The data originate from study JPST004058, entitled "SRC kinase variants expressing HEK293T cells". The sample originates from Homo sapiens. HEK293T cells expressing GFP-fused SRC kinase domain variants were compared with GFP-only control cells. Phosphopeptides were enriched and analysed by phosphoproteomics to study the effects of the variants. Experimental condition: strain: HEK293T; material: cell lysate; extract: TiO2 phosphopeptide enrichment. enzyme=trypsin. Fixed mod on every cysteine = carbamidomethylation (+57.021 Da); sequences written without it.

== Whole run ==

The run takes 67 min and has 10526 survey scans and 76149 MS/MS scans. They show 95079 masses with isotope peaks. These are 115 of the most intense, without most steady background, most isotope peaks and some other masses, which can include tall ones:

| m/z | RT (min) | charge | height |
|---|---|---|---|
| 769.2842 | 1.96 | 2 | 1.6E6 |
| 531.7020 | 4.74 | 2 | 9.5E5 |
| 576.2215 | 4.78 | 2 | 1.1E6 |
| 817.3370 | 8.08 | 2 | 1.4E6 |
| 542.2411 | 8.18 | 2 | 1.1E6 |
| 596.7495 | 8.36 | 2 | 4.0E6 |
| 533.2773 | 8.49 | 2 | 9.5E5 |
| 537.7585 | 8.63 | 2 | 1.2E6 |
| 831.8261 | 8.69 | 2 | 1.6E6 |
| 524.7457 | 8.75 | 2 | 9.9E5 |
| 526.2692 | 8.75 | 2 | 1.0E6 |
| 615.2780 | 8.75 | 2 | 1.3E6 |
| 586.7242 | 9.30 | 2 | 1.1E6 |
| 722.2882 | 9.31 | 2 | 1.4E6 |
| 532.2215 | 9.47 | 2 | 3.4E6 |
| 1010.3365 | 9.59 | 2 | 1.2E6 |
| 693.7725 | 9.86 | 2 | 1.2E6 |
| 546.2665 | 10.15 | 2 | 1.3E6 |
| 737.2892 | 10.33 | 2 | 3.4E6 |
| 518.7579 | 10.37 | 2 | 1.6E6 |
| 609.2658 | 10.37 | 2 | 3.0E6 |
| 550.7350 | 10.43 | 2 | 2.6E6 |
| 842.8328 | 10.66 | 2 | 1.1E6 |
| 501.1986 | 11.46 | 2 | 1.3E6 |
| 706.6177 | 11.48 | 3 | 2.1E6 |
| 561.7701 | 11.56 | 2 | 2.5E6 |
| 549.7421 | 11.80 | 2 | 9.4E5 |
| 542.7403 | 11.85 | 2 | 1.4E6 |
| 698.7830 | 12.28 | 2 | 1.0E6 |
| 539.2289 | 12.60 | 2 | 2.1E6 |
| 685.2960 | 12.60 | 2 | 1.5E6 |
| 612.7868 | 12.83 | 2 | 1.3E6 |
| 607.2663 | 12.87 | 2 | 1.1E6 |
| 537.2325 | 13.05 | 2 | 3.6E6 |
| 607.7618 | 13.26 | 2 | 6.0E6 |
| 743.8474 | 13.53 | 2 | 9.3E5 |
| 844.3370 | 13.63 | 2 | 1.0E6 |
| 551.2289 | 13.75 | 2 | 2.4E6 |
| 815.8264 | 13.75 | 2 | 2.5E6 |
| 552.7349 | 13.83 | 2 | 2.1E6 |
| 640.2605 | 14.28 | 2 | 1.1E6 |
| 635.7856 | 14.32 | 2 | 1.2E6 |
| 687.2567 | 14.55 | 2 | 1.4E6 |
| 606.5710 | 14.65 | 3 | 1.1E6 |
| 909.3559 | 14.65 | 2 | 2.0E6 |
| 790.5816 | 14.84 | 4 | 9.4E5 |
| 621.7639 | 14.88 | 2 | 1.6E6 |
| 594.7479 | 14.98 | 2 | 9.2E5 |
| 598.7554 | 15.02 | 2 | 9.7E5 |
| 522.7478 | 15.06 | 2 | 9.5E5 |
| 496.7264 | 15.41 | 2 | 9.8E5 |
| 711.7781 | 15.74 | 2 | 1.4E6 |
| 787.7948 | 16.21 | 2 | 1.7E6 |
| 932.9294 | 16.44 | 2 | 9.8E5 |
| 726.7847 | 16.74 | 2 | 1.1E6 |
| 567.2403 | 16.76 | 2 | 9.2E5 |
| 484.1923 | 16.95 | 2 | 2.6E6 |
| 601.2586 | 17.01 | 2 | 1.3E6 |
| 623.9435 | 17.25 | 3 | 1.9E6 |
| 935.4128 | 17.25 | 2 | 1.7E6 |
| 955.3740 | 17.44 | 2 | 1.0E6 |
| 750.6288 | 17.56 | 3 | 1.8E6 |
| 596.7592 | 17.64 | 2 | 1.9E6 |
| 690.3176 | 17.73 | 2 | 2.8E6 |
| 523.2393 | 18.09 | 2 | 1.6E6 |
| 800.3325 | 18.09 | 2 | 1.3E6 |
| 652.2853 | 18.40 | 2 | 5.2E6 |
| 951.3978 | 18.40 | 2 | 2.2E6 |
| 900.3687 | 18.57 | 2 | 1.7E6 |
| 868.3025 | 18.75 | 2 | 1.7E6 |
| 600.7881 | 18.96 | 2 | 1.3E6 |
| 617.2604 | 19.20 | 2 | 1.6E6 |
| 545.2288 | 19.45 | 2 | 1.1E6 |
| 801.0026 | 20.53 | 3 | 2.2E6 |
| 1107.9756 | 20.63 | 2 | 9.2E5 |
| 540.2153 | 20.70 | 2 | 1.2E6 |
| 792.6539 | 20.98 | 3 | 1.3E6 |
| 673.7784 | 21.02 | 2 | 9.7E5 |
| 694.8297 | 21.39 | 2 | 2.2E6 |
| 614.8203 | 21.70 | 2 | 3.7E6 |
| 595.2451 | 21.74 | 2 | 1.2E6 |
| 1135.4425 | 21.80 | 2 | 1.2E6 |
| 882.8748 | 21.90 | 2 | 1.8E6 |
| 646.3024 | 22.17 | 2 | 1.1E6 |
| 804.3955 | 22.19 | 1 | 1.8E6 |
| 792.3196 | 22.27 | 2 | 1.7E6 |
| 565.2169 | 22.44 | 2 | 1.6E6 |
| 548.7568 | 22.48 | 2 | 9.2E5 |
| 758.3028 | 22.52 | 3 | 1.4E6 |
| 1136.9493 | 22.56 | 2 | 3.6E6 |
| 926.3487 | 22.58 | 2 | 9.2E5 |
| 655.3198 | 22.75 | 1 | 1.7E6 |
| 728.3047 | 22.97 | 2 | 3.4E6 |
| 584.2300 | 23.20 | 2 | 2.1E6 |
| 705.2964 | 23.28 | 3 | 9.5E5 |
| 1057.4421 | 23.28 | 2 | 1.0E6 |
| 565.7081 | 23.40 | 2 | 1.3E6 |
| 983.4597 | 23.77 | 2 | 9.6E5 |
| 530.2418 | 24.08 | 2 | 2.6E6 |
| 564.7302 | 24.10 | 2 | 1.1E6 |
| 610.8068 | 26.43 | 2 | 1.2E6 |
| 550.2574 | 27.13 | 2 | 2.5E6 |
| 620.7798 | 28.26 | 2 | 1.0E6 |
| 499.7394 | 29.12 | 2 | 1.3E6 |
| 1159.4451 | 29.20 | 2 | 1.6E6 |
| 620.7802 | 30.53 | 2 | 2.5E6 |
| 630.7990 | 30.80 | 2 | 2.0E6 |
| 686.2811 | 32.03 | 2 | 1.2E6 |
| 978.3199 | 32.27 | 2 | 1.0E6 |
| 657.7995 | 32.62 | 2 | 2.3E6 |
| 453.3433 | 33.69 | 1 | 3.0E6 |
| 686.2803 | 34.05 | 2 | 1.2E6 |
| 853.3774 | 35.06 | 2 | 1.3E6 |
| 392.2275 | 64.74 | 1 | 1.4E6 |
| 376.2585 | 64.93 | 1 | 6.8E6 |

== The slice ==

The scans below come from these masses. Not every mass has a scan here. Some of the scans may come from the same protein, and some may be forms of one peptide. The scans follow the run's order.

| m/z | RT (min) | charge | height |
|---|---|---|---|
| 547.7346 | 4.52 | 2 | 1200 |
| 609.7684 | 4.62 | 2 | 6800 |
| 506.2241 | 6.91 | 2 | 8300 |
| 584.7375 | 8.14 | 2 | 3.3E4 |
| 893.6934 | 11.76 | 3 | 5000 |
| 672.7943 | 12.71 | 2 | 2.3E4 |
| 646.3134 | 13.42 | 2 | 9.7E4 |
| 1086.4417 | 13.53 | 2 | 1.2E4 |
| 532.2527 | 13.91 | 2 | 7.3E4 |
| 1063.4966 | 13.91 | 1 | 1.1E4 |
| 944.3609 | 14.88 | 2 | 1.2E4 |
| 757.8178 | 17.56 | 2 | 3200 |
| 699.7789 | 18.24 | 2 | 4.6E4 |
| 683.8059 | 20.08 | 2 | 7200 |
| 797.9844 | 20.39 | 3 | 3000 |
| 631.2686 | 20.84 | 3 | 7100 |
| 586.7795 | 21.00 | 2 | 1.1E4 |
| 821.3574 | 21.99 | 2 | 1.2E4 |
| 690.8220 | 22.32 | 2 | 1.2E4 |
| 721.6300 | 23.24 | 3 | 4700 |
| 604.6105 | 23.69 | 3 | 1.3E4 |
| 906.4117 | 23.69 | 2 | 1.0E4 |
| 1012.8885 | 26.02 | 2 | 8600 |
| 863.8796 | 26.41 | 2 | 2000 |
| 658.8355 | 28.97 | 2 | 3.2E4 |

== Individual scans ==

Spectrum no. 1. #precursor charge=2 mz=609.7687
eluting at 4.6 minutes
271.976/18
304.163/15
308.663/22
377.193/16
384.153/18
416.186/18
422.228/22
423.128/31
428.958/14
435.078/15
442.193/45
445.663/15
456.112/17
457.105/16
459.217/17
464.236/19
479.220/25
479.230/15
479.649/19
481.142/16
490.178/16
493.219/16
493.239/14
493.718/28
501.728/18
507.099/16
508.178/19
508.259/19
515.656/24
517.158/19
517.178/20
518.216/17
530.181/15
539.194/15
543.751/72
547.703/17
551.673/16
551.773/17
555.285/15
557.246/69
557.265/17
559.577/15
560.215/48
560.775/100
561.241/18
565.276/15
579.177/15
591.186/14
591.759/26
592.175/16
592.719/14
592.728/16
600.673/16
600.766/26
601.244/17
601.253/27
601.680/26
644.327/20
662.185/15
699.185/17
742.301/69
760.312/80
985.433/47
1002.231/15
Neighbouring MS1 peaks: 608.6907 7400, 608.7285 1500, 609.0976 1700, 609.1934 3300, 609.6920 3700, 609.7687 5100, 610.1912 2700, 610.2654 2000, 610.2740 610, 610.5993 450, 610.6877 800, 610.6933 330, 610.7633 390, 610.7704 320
Fragment assignments:
- y4, 459.217
- b6, 760.312
- b8 +PQ, 985.433
- b8++, 493.219
- b9++ +Q, 557.246
- y4-NH3, 442.193
- b4-H3PO4, 464.236
- b6-H2O, 742.301
- b9-H3PO4++, 508.259
- precursor-H3PO4++, 560.775
- precursor-H2O++, 600.766
- precursor-NH3++, 601.253
Suggested sequence: TRHS[+79.9663]PTPQQS, weak
Protein: Serine/arginine repetitive matrix protein 1 (SRRM1, Q8IYB3), if the peptide is right

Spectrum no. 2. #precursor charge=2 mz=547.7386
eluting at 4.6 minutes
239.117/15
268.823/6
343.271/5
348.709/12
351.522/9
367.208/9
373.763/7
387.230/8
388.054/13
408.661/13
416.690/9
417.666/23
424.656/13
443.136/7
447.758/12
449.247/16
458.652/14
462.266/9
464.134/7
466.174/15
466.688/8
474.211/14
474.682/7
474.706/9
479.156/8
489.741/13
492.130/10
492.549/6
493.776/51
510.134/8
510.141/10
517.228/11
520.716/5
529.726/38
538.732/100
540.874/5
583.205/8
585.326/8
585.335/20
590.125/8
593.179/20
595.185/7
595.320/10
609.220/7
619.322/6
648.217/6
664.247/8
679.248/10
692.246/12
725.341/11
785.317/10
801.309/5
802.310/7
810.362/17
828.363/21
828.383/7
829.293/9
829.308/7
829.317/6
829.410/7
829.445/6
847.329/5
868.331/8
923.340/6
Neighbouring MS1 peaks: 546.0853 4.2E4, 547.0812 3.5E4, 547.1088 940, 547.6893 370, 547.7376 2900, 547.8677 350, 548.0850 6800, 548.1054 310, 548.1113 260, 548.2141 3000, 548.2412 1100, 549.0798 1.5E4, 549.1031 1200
Fragment assignments:
- y5, 585.335
- y6 +Y[+79.9663], 828.363
- b3 +EHY[+79.9663], 510.141
- b6 +TVH, 847.329
- b7++ +T, 474.682
- y3-H2O, 367.208
- y6-H2O, 810.362
- y7-H2O++, 474.211
- y7-NH3++, 474.706
- b3-H2O, 492.130
- b4-H2O, 593.179
- b5-H2O, 692.246
- b6-H2O, 829.308
- a2, 239.117
- precursor-H2O++, 538.732
Suggested sequence: EHY[+79.9663]TVHTK, very strong
Protein: Zinc finger and BTB domain-containing protein 1 (ZBTB1, Q9Y2K1)

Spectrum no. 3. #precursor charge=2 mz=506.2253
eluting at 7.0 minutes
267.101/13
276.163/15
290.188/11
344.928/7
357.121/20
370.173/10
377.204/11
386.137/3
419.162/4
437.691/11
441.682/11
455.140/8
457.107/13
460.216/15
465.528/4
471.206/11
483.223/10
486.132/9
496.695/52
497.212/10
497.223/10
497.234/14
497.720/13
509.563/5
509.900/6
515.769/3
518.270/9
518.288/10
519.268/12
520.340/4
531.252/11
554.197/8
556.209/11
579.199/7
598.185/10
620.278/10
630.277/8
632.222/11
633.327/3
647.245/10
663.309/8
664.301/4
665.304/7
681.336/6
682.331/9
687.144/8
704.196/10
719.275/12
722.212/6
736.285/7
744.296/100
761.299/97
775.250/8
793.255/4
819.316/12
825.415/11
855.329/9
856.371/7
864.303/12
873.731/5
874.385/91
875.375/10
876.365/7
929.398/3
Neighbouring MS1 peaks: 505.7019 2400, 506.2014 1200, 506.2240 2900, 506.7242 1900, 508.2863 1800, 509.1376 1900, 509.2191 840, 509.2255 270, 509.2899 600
Fragment assignments:
- y2 +TR, 276.163
- y4 +QN, 518.270
- y5 +Y[+79.9663], 761.299
- y6 +L, 874.385
- y6++, 437.691
- b5, 736.285
- b6++ +T, 419.162
- y6-H2O, 856.371
- b6-H2O, 819.316
- precursor-H2O++, 497.223
- precursor-NH3++, 497.720
Suggested sequence: HLY[+79.9663]QNTR, very strong
Protein: Zinc finger and BTB domain-containing protein 1 (ZBTB1, Q9Y2K1)

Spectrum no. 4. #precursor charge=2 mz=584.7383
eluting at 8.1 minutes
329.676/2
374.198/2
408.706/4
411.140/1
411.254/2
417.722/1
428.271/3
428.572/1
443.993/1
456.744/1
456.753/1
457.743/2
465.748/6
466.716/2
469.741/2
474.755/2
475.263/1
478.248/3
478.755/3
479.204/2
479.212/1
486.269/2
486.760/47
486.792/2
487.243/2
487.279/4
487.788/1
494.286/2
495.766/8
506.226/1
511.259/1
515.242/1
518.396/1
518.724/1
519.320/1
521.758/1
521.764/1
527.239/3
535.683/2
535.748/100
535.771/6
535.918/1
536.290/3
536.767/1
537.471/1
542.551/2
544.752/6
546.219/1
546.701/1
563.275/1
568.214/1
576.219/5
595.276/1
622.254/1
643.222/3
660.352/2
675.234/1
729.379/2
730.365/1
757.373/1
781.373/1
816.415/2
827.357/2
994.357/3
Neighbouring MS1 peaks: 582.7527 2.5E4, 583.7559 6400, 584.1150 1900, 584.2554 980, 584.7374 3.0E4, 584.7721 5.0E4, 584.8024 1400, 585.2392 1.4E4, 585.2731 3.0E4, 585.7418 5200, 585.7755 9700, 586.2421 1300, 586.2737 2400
Fragment assignments:
- y3 +PRR, 428.271
- y4 +S[+79.9663], 595.276
- b3 +S[+79.9663]RS, 411.140
- b7, 994.357
- y3-NH3, 411.254
- y5-H3PO4, 660.352
- y6-H2O, 827.357
- y6-H3PO4++, 374.198
- b5-H3PO4, 643.222
- precursor-H3PO4++, 535.748
- precursor-NH3++, 576.219
Suggested sequence: S[+79.9663]RSYS[+79.9663]PRR, moderate; SRS[+79.9663]YS[+79.9663]PRR, very weak; SRSY[+79.9663]S[+79.9663]PRR, very weak
Protein: Serine/arginine repetitive matrix protein 1 (SRRM1, Q8IYB3) (or a close relative)

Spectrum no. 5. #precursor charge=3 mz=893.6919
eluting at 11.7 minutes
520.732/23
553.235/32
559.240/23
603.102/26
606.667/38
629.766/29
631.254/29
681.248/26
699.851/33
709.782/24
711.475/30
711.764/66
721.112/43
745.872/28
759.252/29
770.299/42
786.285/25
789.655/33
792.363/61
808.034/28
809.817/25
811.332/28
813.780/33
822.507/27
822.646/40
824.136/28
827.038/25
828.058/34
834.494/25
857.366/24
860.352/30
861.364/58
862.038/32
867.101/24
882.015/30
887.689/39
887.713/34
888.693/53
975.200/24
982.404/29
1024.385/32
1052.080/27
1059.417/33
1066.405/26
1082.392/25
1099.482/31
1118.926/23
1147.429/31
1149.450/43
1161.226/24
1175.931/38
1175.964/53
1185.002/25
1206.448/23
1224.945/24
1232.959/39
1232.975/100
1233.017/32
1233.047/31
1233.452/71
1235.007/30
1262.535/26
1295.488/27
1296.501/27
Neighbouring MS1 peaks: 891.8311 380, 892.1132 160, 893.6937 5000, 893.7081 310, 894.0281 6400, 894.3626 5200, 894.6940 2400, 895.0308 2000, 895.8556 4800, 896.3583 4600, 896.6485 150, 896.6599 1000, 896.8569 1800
Fragment assignments:
- y6, 759.252
- y20++, 1118.926
- y21++ +G, 1147.429
- y22++ +G, 1175.931
- y23++ +N, 1232.959
- y19-H2O++, 1066.405
- precursor-H2O+++, 887.689
Suggested sequence: TLNGGSDAQDGNQPQHNGES[+79.9663]NEDSK, very weak; TLNGGSDAQDGNQPQHNGESNEDS[+79.9663]K, very weak
Protein: PC4 and SFRS1-interacting protein (PSIP1, O75475), if the peptide is right

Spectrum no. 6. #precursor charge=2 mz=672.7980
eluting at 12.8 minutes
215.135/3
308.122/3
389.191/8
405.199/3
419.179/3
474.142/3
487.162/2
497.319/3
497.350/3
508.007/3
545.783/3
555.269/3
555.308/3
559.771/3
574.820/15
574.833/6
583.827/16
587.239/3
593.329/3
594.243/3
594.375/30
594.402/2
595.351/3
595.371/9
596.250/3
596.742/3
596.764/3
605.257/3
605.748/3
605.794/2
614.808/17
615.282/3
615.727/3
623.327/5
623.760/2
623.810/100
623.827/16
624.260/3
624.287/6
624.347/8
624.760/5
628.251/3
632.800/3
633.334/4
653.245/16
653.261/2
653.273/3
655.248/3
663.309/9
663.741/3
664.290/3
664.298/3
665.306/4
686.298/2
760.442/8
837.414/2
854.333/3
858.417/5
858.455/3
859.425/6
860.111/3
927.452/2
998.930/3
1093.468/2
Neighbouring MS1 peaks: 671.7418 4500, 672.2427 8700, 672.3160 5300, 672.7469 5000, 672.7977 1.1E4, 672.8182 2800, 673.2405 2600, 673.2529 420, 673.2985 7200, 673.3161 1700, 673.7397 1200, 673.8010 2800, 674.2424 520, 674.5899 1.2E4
Fragment assignments:
- y4, 497.319
- y5 +P, 594.375
- y7 +PS[+79.9663], 858.417
- b3 +RYS[+79.9663], 487.162
- y7-H3PO4, 760.442
- y8-H3PO4, 927.452
- b3-H3PO4, 389.191
- b5-H3PO4, 653.245
- precursor-H3PO4++, 623.810
- precursor-NH3++, 664.290
Suggested sequence: RYS[+79.9663]PS[+79.9663]PPPKR, strong
Protein: Serine/arginine repetitive matrix protein 1 (SRRM1, Q8IYB3)

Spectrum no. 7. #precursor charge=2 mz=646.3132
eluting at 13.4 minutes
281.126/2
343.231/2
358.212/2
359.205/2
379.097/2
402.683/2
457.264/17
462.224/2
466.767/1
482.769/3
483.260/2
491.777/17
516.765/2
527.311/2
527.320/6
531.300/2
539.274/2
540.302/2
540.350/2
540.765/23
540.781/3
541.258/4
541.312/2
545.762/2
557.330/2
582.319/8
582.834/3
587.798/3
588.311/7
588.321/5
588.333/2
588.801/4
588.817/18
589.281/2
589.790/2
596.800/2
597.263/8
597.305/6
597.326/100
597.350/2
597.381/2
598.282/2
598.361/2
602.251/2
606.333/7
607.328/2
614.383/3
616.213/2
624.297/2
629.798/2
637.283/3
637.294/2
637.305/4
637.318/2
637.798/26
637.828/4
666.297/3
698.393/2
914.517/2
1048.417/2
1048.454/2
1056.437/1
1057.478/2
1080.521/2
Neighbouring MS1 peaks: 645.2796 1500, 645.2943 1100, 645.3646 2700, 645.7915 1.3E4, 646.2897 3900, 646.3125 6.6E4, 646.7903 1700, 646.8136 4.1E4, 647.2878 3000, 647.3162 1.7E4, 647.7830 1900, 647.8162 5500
Fragment assignments:
- y5, 614.383
- y6++ +T, 358.212
- y8++ +PT, 457.264
- y9 +S[+79.9663], 1080.521
- y9++, 540.765
- y10++ +P, 589.281
- b3 +NPS[+79.9663], 379.097
- y5-NH3, 597.350
- y6-NH3, 698.393
- y9-H3PO4++, 491.777
- y10-H3PO4++, 540.302
- b3-H3PO4, 281.126
- precursor-H3PO4++, 597.326
- precursor-H2O++, 637.305
- precursor-NH3++, 637.798
- internal TTR, 359.205
Suggested sequence: NPS[+79.9663]PTTRPVSR, very strong
Protein: Cip1-interacting zinc finger protein (CIZ1, Q9ULV3)

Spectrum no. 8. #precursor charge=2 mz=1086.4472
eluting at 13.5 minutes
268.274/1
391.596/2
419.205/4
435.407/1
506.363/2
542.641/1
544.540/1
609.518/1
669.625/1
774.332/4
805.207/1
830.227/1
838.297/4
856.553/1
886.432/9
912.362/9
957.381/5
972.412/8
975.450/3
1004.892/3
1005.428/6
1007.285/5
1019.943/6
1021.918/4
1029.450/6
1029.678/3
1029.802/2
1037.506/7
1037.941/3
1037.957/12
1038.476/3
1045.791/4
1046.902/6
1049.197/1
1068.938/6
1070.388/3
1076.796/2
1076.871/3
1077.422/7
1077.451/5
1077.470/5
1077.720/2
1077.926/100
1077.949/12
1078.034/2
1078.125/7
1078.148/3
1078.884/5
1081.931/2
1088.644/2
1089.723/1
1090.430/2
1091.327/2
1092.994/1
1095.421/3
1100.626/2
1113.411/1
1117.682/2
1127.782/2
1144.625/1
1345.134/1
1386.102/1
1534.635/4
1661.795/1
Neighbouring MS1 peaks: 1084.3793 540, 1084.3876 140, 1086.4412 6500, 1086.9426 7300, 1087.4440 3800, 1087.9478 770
Fragment assignments:
- y8, 886.432
- b7, 774.332
- b9 +T[+79.9663]D, 1070.388
- b16++, 912.362
- b9-H3PO4, 972.412
- b18-NH3++, 1004.892
- precursor-H2O++, 1077.422
- precursor-NH3++, 1077.926
Suggested sequence: QRGSETDT[+79.9663]DSEIHESASDK, very weak; QRGS[+79.9663]ETDTDSEIHESASDK, very weak; QRGSETDTDSEIHES[+79.9663]ASDK, very weak; QRGSETDTDS[+79.9663]EIHESASDK, very weak
Protein: Protein PRRC2C (PRRC2C, Q9Y520), if the peptide is right

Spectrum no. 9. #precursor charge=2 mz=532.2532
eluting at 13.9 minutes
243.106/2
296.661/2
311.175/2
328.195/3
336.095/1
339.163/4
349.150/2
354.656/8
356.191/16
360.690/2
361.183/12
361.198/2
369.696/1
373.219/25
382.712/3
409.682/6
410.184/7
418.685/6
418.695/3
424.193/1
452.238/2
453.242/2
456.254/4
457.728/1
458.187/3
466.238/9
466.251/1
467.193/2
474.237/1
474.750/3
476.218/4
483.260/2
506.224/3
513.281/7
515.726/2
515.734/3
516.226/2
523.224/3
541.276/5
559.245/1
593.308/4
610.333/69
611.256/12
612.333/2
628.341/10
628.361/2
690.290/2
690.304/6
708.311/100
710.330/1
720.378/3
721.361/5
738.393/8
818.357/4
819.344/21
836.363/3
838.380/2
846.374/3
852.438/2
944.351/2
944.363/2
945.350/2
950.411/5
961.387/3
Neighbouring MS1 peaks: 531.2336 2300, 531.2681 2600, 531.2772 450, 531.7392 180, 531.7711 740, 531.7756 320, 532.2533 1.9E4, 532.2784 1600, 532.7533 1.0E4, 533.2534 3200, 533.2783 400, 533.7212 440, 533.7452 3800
Fragment assignments:
- y3 +PTR, 373.219
- y5 +GT[+79.9663], 611.256
- y6 +P, 708.311
- y6++, 354.656
- y7 +Q, 836.363
- y7++, 418.685
- y8 +N, 950.411
- b3 +LNQ, 356.191
- b4 +P, 453.242
- y4-H3PO4, 456.254
- y5-H3PO4, 513.281
- y6-H3PO4, 610.333
- y6-H2O, 690.290
- y7-H3PO4, 738.393
- y7-H2O, 818.357
- y7-NH3, 819.344
- y7-H3PO4++, 369.696
- y7-H2O++, 409.682
- y8-H3PO4, 852.438
- y8-NH3++, 467.193
- b3-NH3, 339.163
- b6-H3PO4, 593.308
- a3, 328.195
- precursor-H3PO4++, 483.260
- internal NQ, 243.106
- internal PGT[+79.9663], 336.095
Suggested sequence: LNQPGT[+79.9663]PTR, very strong
Protein: Dual specificity mitogen-activated protein kinase kinase 2 (MAP2K2, P36507)

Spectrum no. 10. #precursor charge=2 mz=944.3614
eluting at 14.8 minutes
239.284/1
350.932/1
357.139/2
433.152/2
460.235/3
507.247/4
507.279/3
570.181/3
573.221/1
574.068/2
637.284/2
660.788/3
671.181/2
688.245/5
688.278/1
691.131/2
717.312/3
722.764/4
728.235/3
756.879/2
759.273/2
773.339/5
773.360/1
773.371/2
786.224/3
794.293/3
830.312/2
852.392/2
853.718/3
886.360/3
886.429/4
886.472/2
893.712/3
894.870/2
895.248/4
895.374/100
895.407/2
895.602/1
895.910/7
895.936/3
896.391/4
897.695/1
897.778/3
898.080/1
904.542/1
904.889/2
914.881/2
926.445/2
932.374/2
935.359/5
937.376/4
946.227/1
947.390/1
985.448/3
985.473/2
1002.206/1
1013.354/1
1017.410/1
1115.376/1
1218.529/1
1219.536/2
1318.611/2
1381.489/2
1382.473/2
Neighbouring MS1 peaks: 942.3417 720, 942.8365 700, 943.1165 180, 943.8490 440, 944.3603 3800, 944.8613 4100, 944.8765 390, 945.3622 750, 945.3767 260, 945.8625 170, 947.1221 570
Fragment assignments:
- y5, 507.247
- y7 +HE, 773.339
- y8 +I, 886.429
- y13++, 717.312
- b6, 671.181
- b7 +D, 786.224
- b10 +SEI, 1115.376
- b12 +HE, 1381.489
- b4-H3PO4, 357.139
- b6-H3PO4, 573.221
- b7-H3PO4, 688.245
- b10-H3PO4, 1017.410
- precursor-H3PO4++, 895.374
- precursor-H2O++, 935.359
Suggested sequence: GSET[+79.9663]DTDSEIHESASDK, weak; GS[+79.9663]ETDTDSEIHESASDK, very weak; GSETDT[+79.9663]DSEIHESASDK, very weak
Protein: Protein PRRC2C (PRRC2C, Q9Y520)

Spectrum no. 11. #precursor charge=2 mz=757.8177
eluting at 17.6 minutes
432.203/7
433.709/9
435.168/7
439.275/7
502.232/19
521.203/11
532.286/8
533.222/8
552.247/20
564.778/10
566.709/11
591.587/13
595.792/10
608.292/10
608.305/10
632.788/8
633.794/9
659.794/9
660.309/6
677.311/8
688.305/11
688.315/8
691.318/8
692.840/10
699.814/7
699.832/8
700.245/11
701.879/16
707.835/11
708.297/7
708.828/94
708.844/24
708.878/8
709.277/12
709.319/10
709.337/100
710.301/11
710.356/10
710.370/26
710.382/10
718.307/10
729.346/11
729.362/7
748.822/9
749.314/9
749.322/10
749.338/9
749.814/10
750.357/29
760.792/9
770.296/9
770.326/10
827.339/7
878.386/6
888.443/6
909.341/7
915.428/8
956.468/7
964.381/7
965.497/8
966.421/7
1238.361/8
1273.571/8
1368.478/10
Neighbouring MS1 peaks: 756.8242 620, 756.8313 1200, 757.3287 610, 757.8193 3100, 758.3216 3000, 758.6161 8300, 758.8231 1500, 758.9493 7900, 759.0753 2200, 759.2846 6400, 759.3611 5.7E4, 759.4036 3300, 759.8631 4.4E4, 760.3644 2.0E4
Fragment assignments:
- y7, 770.296
- y8 +G, 827.339
- y9 +H, 964.381
- b6, 688.305
- b9 +GGL, 915.428
- y5-H3PO4, 502.232
- y8-H3PO4, 729.346
- y9-H3PO4++, 433.709
- y10-H3PO4, 965.497
- y11-H3PO4++, 564.778
- y12-H3PO4++, 608.292
- a6, 660.309
- precursor-H3PO4++, 708.828
- precursor-H2O++, 748.822
- precursor-NH3++, 749.314
- precursor-H2O++ M+1, 749.322
- precursor-NH3++ M+1, 749.814
Suggested sequence: NSSYVHGGLDS[+79.9663]NGK, very strong
Protein: Ras GTPase-activating protein-binding protein 1 (G3BP1, Q13283)

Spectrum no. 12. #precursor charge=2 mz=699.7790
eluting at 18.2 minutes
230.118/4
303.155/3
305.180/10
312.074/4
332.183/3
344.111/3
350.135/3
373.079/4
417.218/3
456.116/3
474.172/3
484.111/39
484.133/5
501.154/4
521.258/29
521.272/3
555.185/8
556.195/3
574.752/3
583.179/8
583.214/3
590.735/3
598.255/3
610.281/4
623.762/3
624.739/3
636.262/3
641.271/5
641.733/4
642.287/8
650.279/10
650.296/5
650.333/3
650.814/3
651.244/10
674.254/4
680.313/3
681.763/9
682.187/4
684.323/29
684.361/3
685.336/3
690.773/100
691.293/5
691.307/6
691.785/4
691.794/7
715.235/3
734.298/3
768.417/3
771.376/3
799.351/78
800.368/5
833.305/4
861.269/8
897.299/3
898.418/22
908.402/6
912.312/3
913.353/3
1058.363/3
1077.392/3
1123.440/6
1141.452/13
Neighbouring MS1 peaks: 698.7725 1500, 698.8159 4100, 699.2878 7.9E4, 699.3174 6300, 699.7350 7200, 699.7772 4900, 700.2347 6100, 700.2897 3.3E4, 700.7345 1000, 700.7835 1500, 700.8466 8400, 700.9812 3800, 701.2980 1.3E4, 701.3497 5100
Fragment assignments:
- y3 +SAK, 305.180
- y5 +SE, 521.258
- y6 +Y, 684.323
- y7 +D, 799.351
- y8 +V, 898.418
- y9 +Y[+79.9663], 1141.452
- b5, 715.235
- y9-H2O, 1123.440
- b3-NH3, 484.111
- b4-NH3, 583.179
- b6-NH3, 861.269
- a2, 230.118
- precursor-H2O++, 690.773
- internal EY[+79.9663], 373.079
Suggested sequence: QEY[+79.9663]VDYSESAK, very strong
Protein: H/ACA ribonucleoprotein complex subunit DKC1 (DKC1, O60832)

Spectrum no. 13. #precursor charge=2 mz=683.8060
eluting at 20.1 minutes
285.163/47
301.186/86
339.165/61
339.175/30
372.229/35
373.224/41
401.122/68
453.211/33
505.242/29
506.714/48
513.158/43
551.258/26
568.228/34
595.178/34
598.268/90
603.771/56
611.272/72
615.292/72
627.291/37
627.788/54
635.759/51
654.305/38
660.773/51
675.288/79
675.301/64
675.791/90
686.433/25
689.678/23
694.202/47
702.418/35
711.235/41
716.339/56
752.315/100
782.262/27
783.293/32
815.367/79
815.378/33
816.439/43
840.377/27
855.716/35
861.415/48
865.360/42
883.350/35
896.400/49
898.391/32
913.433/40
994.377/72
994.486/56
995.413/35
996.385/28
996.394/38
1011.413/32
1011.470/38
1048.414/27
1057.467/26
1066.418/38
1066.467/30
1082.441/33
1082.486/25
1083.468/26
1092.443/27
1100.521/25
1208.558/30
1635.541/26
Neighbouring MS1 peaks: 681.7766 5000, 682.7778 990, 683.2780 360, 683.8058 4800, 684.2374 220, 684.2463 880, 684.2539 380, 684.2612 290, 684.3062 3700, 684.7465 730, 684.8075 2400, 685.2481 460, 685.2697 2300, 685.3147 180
Fragment assignments:
- y3 +PGK, 301.186
- y4 +A, 372.229
- y6 +Y[+79.9663]H, 752.315
- y7 +M, 883.350
- y8 +Q, 1011.413
- y9 +A, 1082.441
- y10++ +I, 598.268
- b6, 615.292
- b9 +Y[+79.9663]HA, 1066.418
- y8-NH3, 994.377
- b4-NH3, 339.165
- b9-H2O, 1048.414
- precursor-NH3++, 675.288
- precursor-NH3++ M+1, 675.791
Suggested sequence: GNIAQMY[+79.9663]HAPGK, very strong
Protein: Periodic tryptophan protein 2 homolog (PWP2, Q15269)

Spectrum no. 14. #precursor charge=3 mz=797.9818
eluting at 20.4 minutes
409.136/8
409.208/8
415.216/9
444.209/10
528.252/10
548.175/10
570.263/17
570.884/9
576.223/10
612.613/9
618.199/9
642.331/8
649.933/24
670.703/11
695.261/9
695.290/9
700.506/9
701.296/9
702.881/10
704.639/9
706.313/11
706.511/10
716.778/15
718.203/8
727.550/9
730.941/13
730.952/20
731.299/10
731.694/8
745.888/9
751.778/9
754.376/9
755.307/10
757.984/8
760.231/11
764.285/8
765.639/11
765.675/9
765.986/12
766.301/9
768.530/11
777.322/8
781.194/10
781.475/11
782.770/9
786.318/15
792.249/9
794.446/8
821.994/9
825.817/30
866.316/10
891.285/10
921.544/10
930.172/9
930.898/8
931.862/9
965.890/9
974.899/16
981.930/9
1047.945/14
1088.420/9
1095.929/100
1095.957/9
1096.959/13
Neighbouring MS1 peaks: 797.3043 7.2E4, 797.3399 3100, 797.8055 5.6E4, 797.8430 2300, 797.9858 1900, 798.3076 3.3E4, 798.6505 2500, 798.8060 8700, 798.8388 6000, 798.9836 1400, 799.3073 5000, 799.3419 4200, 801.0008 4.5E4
Fragment assignments: none made
Suggested sequence: no reliable match

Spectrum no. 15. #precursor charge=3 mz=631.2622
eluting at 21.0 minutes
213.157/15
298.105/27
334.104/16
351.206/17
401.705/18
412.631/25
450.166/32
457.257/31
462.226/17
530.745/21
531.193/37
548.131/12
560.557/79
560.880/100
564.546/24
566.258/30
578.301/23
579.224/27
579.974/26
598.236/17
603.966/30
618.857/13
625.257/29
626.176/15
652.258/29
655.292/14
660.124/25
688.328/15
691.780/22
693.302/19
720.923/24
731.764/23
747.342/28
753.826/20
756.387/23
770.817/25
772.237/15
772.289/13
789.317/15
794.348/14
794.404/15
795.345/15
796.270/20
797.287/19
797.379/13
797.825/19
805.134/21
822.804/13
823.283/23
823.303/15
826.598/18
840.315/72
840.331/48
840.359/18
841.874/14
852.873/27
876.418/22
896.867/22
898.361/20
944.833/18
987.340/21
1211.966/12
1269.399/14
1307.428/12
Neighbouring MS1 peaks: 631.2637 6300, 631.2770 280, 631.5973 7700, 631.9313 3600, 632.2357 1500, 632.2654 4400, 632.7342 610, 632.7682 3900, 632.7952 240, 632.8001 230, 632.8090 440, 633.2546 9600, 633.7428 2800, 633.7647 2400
Fragment assignments:
- y5, 693.302
- y6 +T, 794.348
- y12++, 840.315
- y13++ +L, 896.867
- y13+++, 598.236
- b2 +VL, 213.157
- b5 +AQY[+79.9663], 655.292
- y10-H2O++, 731.764
- y11-NH3++, 796.270
- precursor-H2O+++, 625.257
Suggested sequence: VLAQY[+79.9663]Y[+79.9663]TVTDEHHR, weak; VLAQY[+79.9663]YT[+79.9663]VTDEHHR, very weak; VLAQYY[+79.9663]T[+79.9663]VTDEHHR, very weak
Protein: Cell growth-regulating nucleolar protein (LYAR, Q9NX58)

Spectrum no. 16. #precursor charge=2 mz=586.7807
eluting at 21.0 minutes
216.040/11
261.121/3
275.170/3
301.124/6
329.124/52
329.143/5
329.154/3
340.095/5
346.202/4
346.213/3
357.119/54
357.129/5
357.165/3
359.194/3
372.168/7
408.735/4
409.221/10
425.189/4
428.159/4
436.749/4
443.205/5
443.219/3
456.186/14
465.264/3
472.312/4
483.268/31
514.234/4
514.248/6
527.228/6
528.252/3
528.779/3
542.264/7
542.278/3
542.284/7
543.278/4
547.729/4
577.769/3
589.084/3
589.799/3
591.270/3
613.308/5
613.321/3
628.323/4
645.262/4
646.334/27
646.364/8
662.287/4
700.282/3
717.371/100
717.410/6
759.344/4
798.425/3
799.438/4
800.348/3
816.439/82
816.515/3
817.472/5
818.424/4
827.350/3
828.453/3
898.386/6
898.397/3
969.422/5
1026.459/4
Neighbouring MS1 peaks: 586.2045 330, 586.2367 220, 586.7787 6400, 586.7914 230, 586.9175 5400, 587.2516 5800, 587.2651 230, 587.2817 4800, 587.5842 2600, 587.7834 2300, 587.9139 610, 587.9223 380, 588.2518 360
Fragment assignments:
- y3 +AGK, 275.170
- y4 +A, 346.213
- y5 +H, 483.268
- y6 +Y, 646.334
- y7 +A, 717.371
- y7++, 359.194
- y8 +V, 816.439
- y9++ +I, 465.264
- b2 +Y[+79.9663]I, 357.119
- b3 +V, 456.186
- b4 +A, 527.228
- b6 +YH, 827.350
- b7 +A, 898.386
- b8 +A, 969.422
- b9 +G, 1026.459
- a1, 216.040
- a2, 329.124
- precursor-H2O++, 577.769
- internal AYH, 372.168
- internal AYHA, 443.205
Suggested sequence: Y[+79.9663]IVAYHAAGK, very strong
Protein: Pseudouridylate synthase 7 homolog (PUS7, Q96PZ0)

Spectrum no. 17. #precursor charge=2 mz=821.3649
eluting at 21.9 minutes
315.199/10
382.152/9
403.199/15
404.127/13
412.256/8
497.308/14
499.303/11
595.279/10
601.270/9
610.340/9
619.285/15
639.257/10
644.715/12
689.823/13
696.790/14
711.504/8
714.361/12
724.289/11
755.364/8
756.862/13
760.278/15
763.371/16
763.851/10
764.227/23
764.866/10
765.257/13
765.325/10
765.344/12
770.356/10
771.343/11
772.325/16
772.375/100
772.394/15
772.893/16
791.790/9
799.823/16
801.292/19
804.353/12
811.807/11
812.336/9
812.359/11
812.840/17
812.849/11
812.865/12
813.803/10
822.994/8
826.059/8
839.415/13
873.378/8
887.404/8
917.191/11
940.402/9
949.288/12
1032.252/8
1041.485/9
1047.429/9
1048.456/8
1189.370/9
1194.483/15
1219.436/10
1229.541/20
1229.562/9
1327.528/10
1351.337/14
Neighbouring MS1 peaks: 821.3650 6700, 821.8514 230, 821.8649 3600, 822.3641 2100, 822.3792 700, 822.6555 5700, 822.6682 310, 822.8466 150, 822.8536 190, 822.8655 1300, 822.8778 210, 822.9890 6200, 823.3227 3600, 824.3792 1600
Fragment assignments:
- y3 +PAK, 315.199
- y5 +LS[+79.9663], 595.279
- y7 +YD, 873.378
- b9, 1047.429
- b11 +LS[+79.9663], 1327.528
- y5-H3PO4, 497.308
- b11-H3PO4, 1229.541
- precursor-H3PO4++, 772.375
- precursor-H2O++, 812.359
- precursor-NH3++, 812.849
- precursor-H2O++ M+1, 812.865
Suggested sequence: RPEPSSDYDLS[+79.9663]PAK, weak
Protein: BCL-6 corepressor (BCOR, Q6W2J9), if the peptide is right

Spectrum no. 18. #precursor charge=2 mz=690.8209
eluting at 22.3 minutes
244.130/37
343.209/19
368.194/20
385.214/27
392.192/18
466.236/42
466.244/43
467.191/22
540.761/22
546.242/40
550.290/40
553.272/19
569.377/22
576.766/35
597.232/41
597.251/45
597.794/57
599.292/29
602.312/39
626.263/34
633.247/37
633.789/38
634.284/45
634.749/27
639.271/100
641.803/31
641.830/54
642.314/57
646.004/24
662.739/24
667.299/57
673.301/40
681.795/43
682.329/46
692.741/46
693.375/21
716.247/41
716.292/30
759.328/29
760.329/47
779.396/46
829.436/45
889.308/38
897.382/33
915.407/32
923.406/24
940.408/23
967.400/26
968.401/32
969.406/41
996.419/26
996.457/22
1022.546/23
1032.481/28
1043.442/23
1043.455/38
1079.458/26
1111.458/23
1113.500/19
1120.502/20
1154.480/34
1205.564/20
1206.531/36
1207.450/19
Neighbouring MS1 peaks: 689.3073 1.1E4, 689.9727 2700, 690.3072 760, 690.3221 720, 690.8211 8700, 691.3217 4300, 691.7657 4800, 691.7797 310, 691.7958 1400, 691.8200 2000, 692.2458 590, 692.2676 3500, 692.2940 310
Fragment assignments:
- y4, 466.244
- y5 +S, 553.272
- y8 +Y[+79.9663]SL, 996.419
- y9 +D, 1111.458
- y10++ +R, 634.284
- b3 +IRD, 385.214
- b7, 915.407
- b9 +GA, 1043.455
- b10 +Y, 1206.531
- y3-NH3, 392.192
- b3-NH3, 368.194
- b7-H2O, 897.382
- precursor-H3PO4++, 641.830
Suggested sequence: IRDY[+79.9663]SLSGAYR, very strong
Protein: Pseudouridylate synthase 7 homolog (PUS7, Q96PZ0)

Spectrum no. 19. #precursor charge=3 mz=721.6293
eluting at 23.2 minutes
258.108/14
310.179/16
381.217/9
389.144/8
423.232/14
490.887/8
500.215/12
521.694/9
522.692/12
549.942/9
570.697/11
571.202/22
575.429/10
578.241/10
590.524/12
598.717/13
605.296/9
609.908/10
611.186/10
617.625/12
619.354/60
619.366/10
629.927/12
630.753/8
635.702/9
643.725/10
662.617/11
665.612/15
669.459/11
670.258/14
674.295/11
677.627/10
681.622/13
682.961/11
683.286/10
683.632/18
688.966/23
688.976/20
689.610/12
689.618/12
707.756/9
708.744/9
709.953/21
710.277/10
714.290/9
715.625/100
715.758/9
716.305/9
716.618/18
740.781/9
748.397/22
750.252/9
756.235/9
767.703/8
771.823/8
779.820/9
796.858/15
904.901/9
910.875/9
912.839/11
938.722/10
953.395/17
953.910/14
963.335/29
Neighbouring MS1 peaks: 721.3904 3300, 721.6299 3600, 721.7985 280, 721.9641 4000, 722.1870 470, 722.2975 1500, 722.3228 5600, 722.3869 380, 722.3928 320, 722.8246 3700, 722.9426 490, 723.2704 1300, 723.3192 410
Fragment assignments:
- y3 +FTR, 423.232
- y5 +PV, 619.354
- y5++, 310.179
- y6 +E, 748.397
- y15++, 953.395
- b2 +QE, 258.108
- b10++, 643.725
- y12-NH3++, 779.820
- b5-NH3, 571.202
- b9-NH3++, 570.697
- precursor-H3PO4+++, 688.966
- precursor-H2O+++, 715.625
Suggested sequence: QESENS[+79.9663]CNKEEEPVFTR, moderate; QES[+79.9663]ENSCNKEEEPVFTR, very weak
Protein: Protein PRRC2C (PRRC2C, Q9Y520)

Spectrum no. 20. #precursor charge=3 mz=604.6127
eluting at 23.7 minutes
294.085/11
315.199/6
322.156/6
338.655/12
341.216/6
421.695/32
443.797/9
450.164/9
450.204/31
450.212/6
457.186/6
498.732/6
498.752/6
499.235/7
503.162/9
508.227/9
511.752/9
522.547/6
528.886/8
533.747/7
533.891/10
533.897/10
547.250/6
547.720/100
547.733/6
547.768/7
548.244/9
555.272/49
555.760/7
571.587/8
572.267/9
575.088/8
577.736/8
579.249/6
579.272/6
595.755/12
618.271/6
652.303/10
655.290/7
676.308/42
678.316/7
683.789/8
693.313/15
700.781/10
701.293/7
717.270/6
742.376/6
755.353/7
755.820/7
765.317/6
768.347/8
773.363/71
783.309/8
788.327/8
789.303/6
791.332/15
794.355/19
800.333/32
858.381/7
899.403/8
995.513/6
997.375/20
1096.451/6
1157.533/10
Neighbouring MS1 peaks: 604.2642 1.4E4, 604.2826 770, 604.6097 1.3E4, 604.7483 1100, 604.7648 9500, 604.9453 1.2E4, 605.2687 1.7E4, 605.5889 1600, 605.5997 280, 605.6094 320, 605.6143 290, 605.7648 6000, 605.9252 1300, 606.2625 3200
Fragment assignments:
- y5, 693.313
- y6 +T, 794.355
- y9 +YTV, 1157.533
- y9++, 579.272
- y10++ +Y[+79.9663], 700.781
- y12++ +AQ, 800.333
- y12+++, 533.891
- y13+++ +L, 571.587
- b5, 655.290
- y11-H2O++, 755.820
- y12-H2O++, 791.332
Suggested sequence: VLAQY[+79.9663]YTVTDEHHR, strong
Protein: Cell growth-regulating nucleolar protein (LYAR, Q9NX58)

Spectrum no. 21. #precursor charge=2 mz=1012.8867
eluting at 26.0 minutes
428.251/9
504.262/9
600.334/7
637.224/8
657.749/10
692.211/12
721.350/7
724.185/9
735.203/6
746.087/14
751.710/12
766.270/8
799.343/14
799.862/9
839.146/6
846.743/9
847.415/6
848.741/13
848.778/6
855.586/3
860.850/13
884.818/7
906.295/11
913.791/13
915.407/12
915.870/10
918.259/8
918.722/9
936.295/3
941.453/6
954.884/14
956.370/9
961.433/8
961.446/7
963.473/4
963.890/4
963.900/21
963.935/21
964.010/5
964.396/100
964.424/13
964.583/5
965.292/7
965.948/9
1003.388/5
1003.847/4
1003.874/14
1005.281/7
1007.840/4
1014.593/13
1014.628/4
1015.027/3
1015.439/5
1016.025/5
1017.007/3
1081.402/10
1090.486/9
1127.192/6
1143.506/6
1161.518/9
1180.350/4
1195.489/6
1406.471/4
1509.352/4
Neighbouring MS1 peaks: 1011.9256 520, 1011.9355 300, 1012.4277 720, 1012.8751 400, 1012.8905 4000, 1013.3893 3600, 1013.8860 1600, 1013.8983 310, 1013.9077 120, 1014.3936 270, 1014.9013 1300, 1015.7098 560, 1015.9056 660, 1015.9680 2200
Fragment assignments:
- y4, 504.262
- y8, 961.446
- y9 +E, 1090.486
- y10 +A, 1161.518
- b5, 735.203
- b11, 1406.471
- y10-H2O, 1143.506
- b5-H3PO4, 637.224
- b6-H3PO4, 766.270
- b7-NH3, 918.259
- precursor-H3PO4++, 963.900
- precursor-H2O++, 1003.874
Suggested sequence: KET[+79.9663]ES[+79.9663]EAEDNLDDLEK, strong
Protein: Serine/arginine repetitive matrix protein 1 (SRRM1, Q8IYB3)

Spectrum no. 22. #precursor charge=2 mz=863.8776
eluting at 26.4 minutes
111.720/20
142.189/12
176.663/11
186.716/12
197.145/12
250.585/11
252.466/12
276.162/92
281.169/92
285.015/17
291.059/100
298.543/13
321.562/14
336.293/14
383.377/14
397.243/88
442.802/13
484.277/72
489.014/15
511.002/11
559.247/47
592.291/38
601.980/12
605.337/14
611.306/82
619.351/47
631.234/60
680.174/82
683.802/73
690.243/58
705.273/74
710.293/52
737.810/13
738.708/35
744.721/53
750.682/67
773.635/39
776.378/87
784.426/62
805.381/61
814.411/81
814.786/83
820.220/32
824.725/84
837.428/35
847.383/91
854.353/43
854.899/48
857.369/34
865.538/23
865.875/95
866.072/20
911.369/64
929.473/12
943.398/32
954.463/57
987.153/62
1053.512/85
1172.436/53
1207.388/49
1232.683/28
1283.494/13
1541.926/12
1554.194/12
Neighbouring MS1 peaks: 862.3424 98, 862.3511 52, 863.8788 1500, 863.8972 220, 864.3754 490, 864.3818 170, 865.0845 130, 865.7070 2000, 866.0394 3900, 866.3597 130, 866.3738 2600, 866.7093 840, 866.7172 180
Fragment assignments:
- y2 +TR, 276.162
- y5 +GMQ, 592.291
- y7 +PS, 776.378
- y10 +NDS[+79.9663], 1172.436
- b4, 397.243
- b5 +S, 484.277
Suggested sequence: PSLVSANDS[+79.9663]PSGMQTR, very weak
Protein: Telomere-associated protein RIF1 (RIF1, Q5UIP0), if the peptide is right

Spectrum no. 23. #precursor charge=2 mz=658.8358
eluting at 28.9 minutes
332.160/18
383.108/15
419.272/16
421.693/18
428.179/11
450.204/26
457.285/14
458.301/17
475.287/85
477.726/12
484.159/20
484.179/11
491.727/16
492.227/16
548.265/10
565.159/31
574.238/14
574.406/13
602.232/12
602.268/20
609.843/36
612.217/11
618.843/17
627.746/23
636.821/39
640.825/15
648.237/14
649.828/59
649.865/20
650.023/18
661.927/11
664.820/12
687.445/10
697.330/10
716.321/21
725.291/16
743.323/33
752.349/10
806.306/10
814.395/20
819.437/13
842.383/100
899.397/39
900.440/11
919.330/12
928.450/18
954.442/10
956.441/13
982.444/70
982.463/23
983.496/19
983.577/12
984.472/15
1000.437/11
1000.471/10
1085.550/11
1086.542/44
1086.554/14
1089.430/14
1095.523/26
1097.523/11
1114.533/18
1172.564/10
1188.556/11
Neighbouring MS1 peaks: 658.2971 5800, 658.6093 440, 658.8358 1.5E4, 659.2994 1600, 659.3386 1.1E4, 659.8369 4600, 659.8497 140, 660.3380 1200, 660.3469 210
Fragment assignments:
- y5, 475.287
- y7 +LV, 687.445
- b5, 743.323
- b6 +V, 842.383
- b6++, 421.693
- b7 +G, 899.397
- b7++, 450.204
- b8 +T, 1000.437
- y5-H2O, 457.285
- b2-NH3, 383.108
- b4-H2O, 612.217
- b5-H2O, 725.291
- b8-H2O, 982.444
- b8-H2O++, 491.727
- b9-H2O, 1095.523
- b9-H2O++, 548.265
- precursor-H3PO4++, 609.843
- precursor-H2O++, 649.828
- b8-H2O++ M+1, 492.227
Suggested sequence: RY[+79.9663]ETLVGTIGK, very strong
Protein: M-phase phosphoprotein 6 (MPHOSPH6, Q99547)

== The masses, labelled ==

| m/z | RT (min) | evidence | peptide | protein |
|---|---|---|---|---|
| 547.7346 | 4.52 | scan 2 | EHY[+79.9663]TVHTK | ZBTB1 |
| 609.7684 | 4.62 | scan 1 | TRHS[+79.9663]PTPQQS (only a guess) | SRRM1, if the peptide is right |
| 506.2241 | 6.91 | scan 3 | HLY[+79.9663]QNTR | ZBTB1 |
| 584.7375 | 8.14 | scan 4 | S[+79.9663]RSYS[+79.9663]PRR (site uncertain) | SRRM1 (or a close relative) |
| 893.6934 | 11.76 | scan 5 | TLNGGSDAQDGNQPQHNGES[+79.9663]NEDSK (only a guess) | PSIP1, if the peptide is right |
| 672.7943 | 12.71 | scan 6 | RYS[+79.9663]PS[+79.9663]PPPKR | SRRM1 |
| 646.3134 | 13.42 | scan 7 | NPS[+79.9663]PTTRPVSR | CIZ1 |
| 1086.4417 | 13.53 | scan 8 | QRGSETDT[+79.9663]DSEIHESASDK (only a guess) | PRRC2C, if the peptide is right |
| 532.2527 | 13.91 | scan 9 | LNQPGT[+79.9663]PTR | MAP2K2 |
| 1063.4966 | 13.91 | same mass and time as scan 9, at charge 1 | LNQPGT[+79.9663]PTR | MAP2K2 |
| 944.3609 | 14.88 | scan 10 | GSET[+79.9663]DTDSEIHESASDK (site uncertain) | PRRC2C |
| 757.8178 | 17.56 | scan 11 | NSSYVHGGLDS[+79.9663]NGK | G3BP1 |
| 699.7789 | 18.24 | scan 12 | QEY[+79.9663]VDYSESAK | DKC1 |
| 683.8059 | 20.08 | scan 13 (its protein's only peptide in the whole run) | GNIAQMY[+79.9663]HAPGK | PWP2 (rests on one peptide) |
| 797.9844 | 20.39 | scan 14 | unassigned | - |
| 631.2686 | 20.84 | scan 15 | VLAQY[+79.9663]Y[+79.9663]TVTDEHHR (site uncertain) | LYAR |
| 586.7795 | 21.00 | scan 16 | Y[+79.9663]IVAYHAAGK | PUS7 |
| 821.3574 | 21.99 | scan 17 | RPEPSSDYDLS[+79.9663]PAK (uncertain) | BCOR, if the peptide is right |
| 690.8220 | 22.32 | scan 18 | IRDY[+79.9663]SLSGAYR | PUS7 |
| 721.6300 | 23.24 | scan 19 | QESENS[+79.9663]CNKEEEPVFTR (site uncertain) | PRRC2C |
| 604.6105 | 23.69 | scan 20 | VLAQY[+79.9663]YTVTDEHHR | LYAR |
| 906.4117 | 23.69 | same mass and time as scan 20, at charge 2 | VLAQY[+79.9663]YTVTDEHHR | LYAR |
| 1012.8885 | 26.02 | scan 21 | KET[+79.9663]ES[+79.9663]EAEDNLDDLEK | SRRM1 |
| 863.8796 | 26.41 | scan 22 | PSLVSANDS[+79.9663]PSGMQTR (only a guess) | RIF1, if the peptide is right |
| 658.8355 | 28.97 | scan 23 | RY[+79.9663]ETLVGTIGK | MPHOSPH6 |

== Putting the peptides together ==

- Scans 2 and 3: 2 peptides of Zinc finger and BTB domain-containing protein 1 (ZBTB1, Q9Y2K1). These scans cover residues 242-248 and 595-602 of its 713 residues.
- Scans 4, 6 and 21: 3 peptides of Serine/arginine repetitive matrix protein 1 (SRRM1, Q8IYB3). These scans cover residues 306-313, 603-612 and 870-885 of its 904 residues. 1 of the peptides could also come from a close relative. Scan 1 may belong here too.
- Scans 10 and 19: 2 peptides of Protein PRRC2C (PRRC2C, Q9Y520). These scans cover residues 614-630 and 1262-1278 of its 2896 residues. Scan 8 may belong here too.
- Scans 16 and 18: 2 peptides of Pseudouridylate synthase 7 homolog (PUS7, Q96PZ0). These scans cover residues 230-239 and 565-575 of its 661 residues.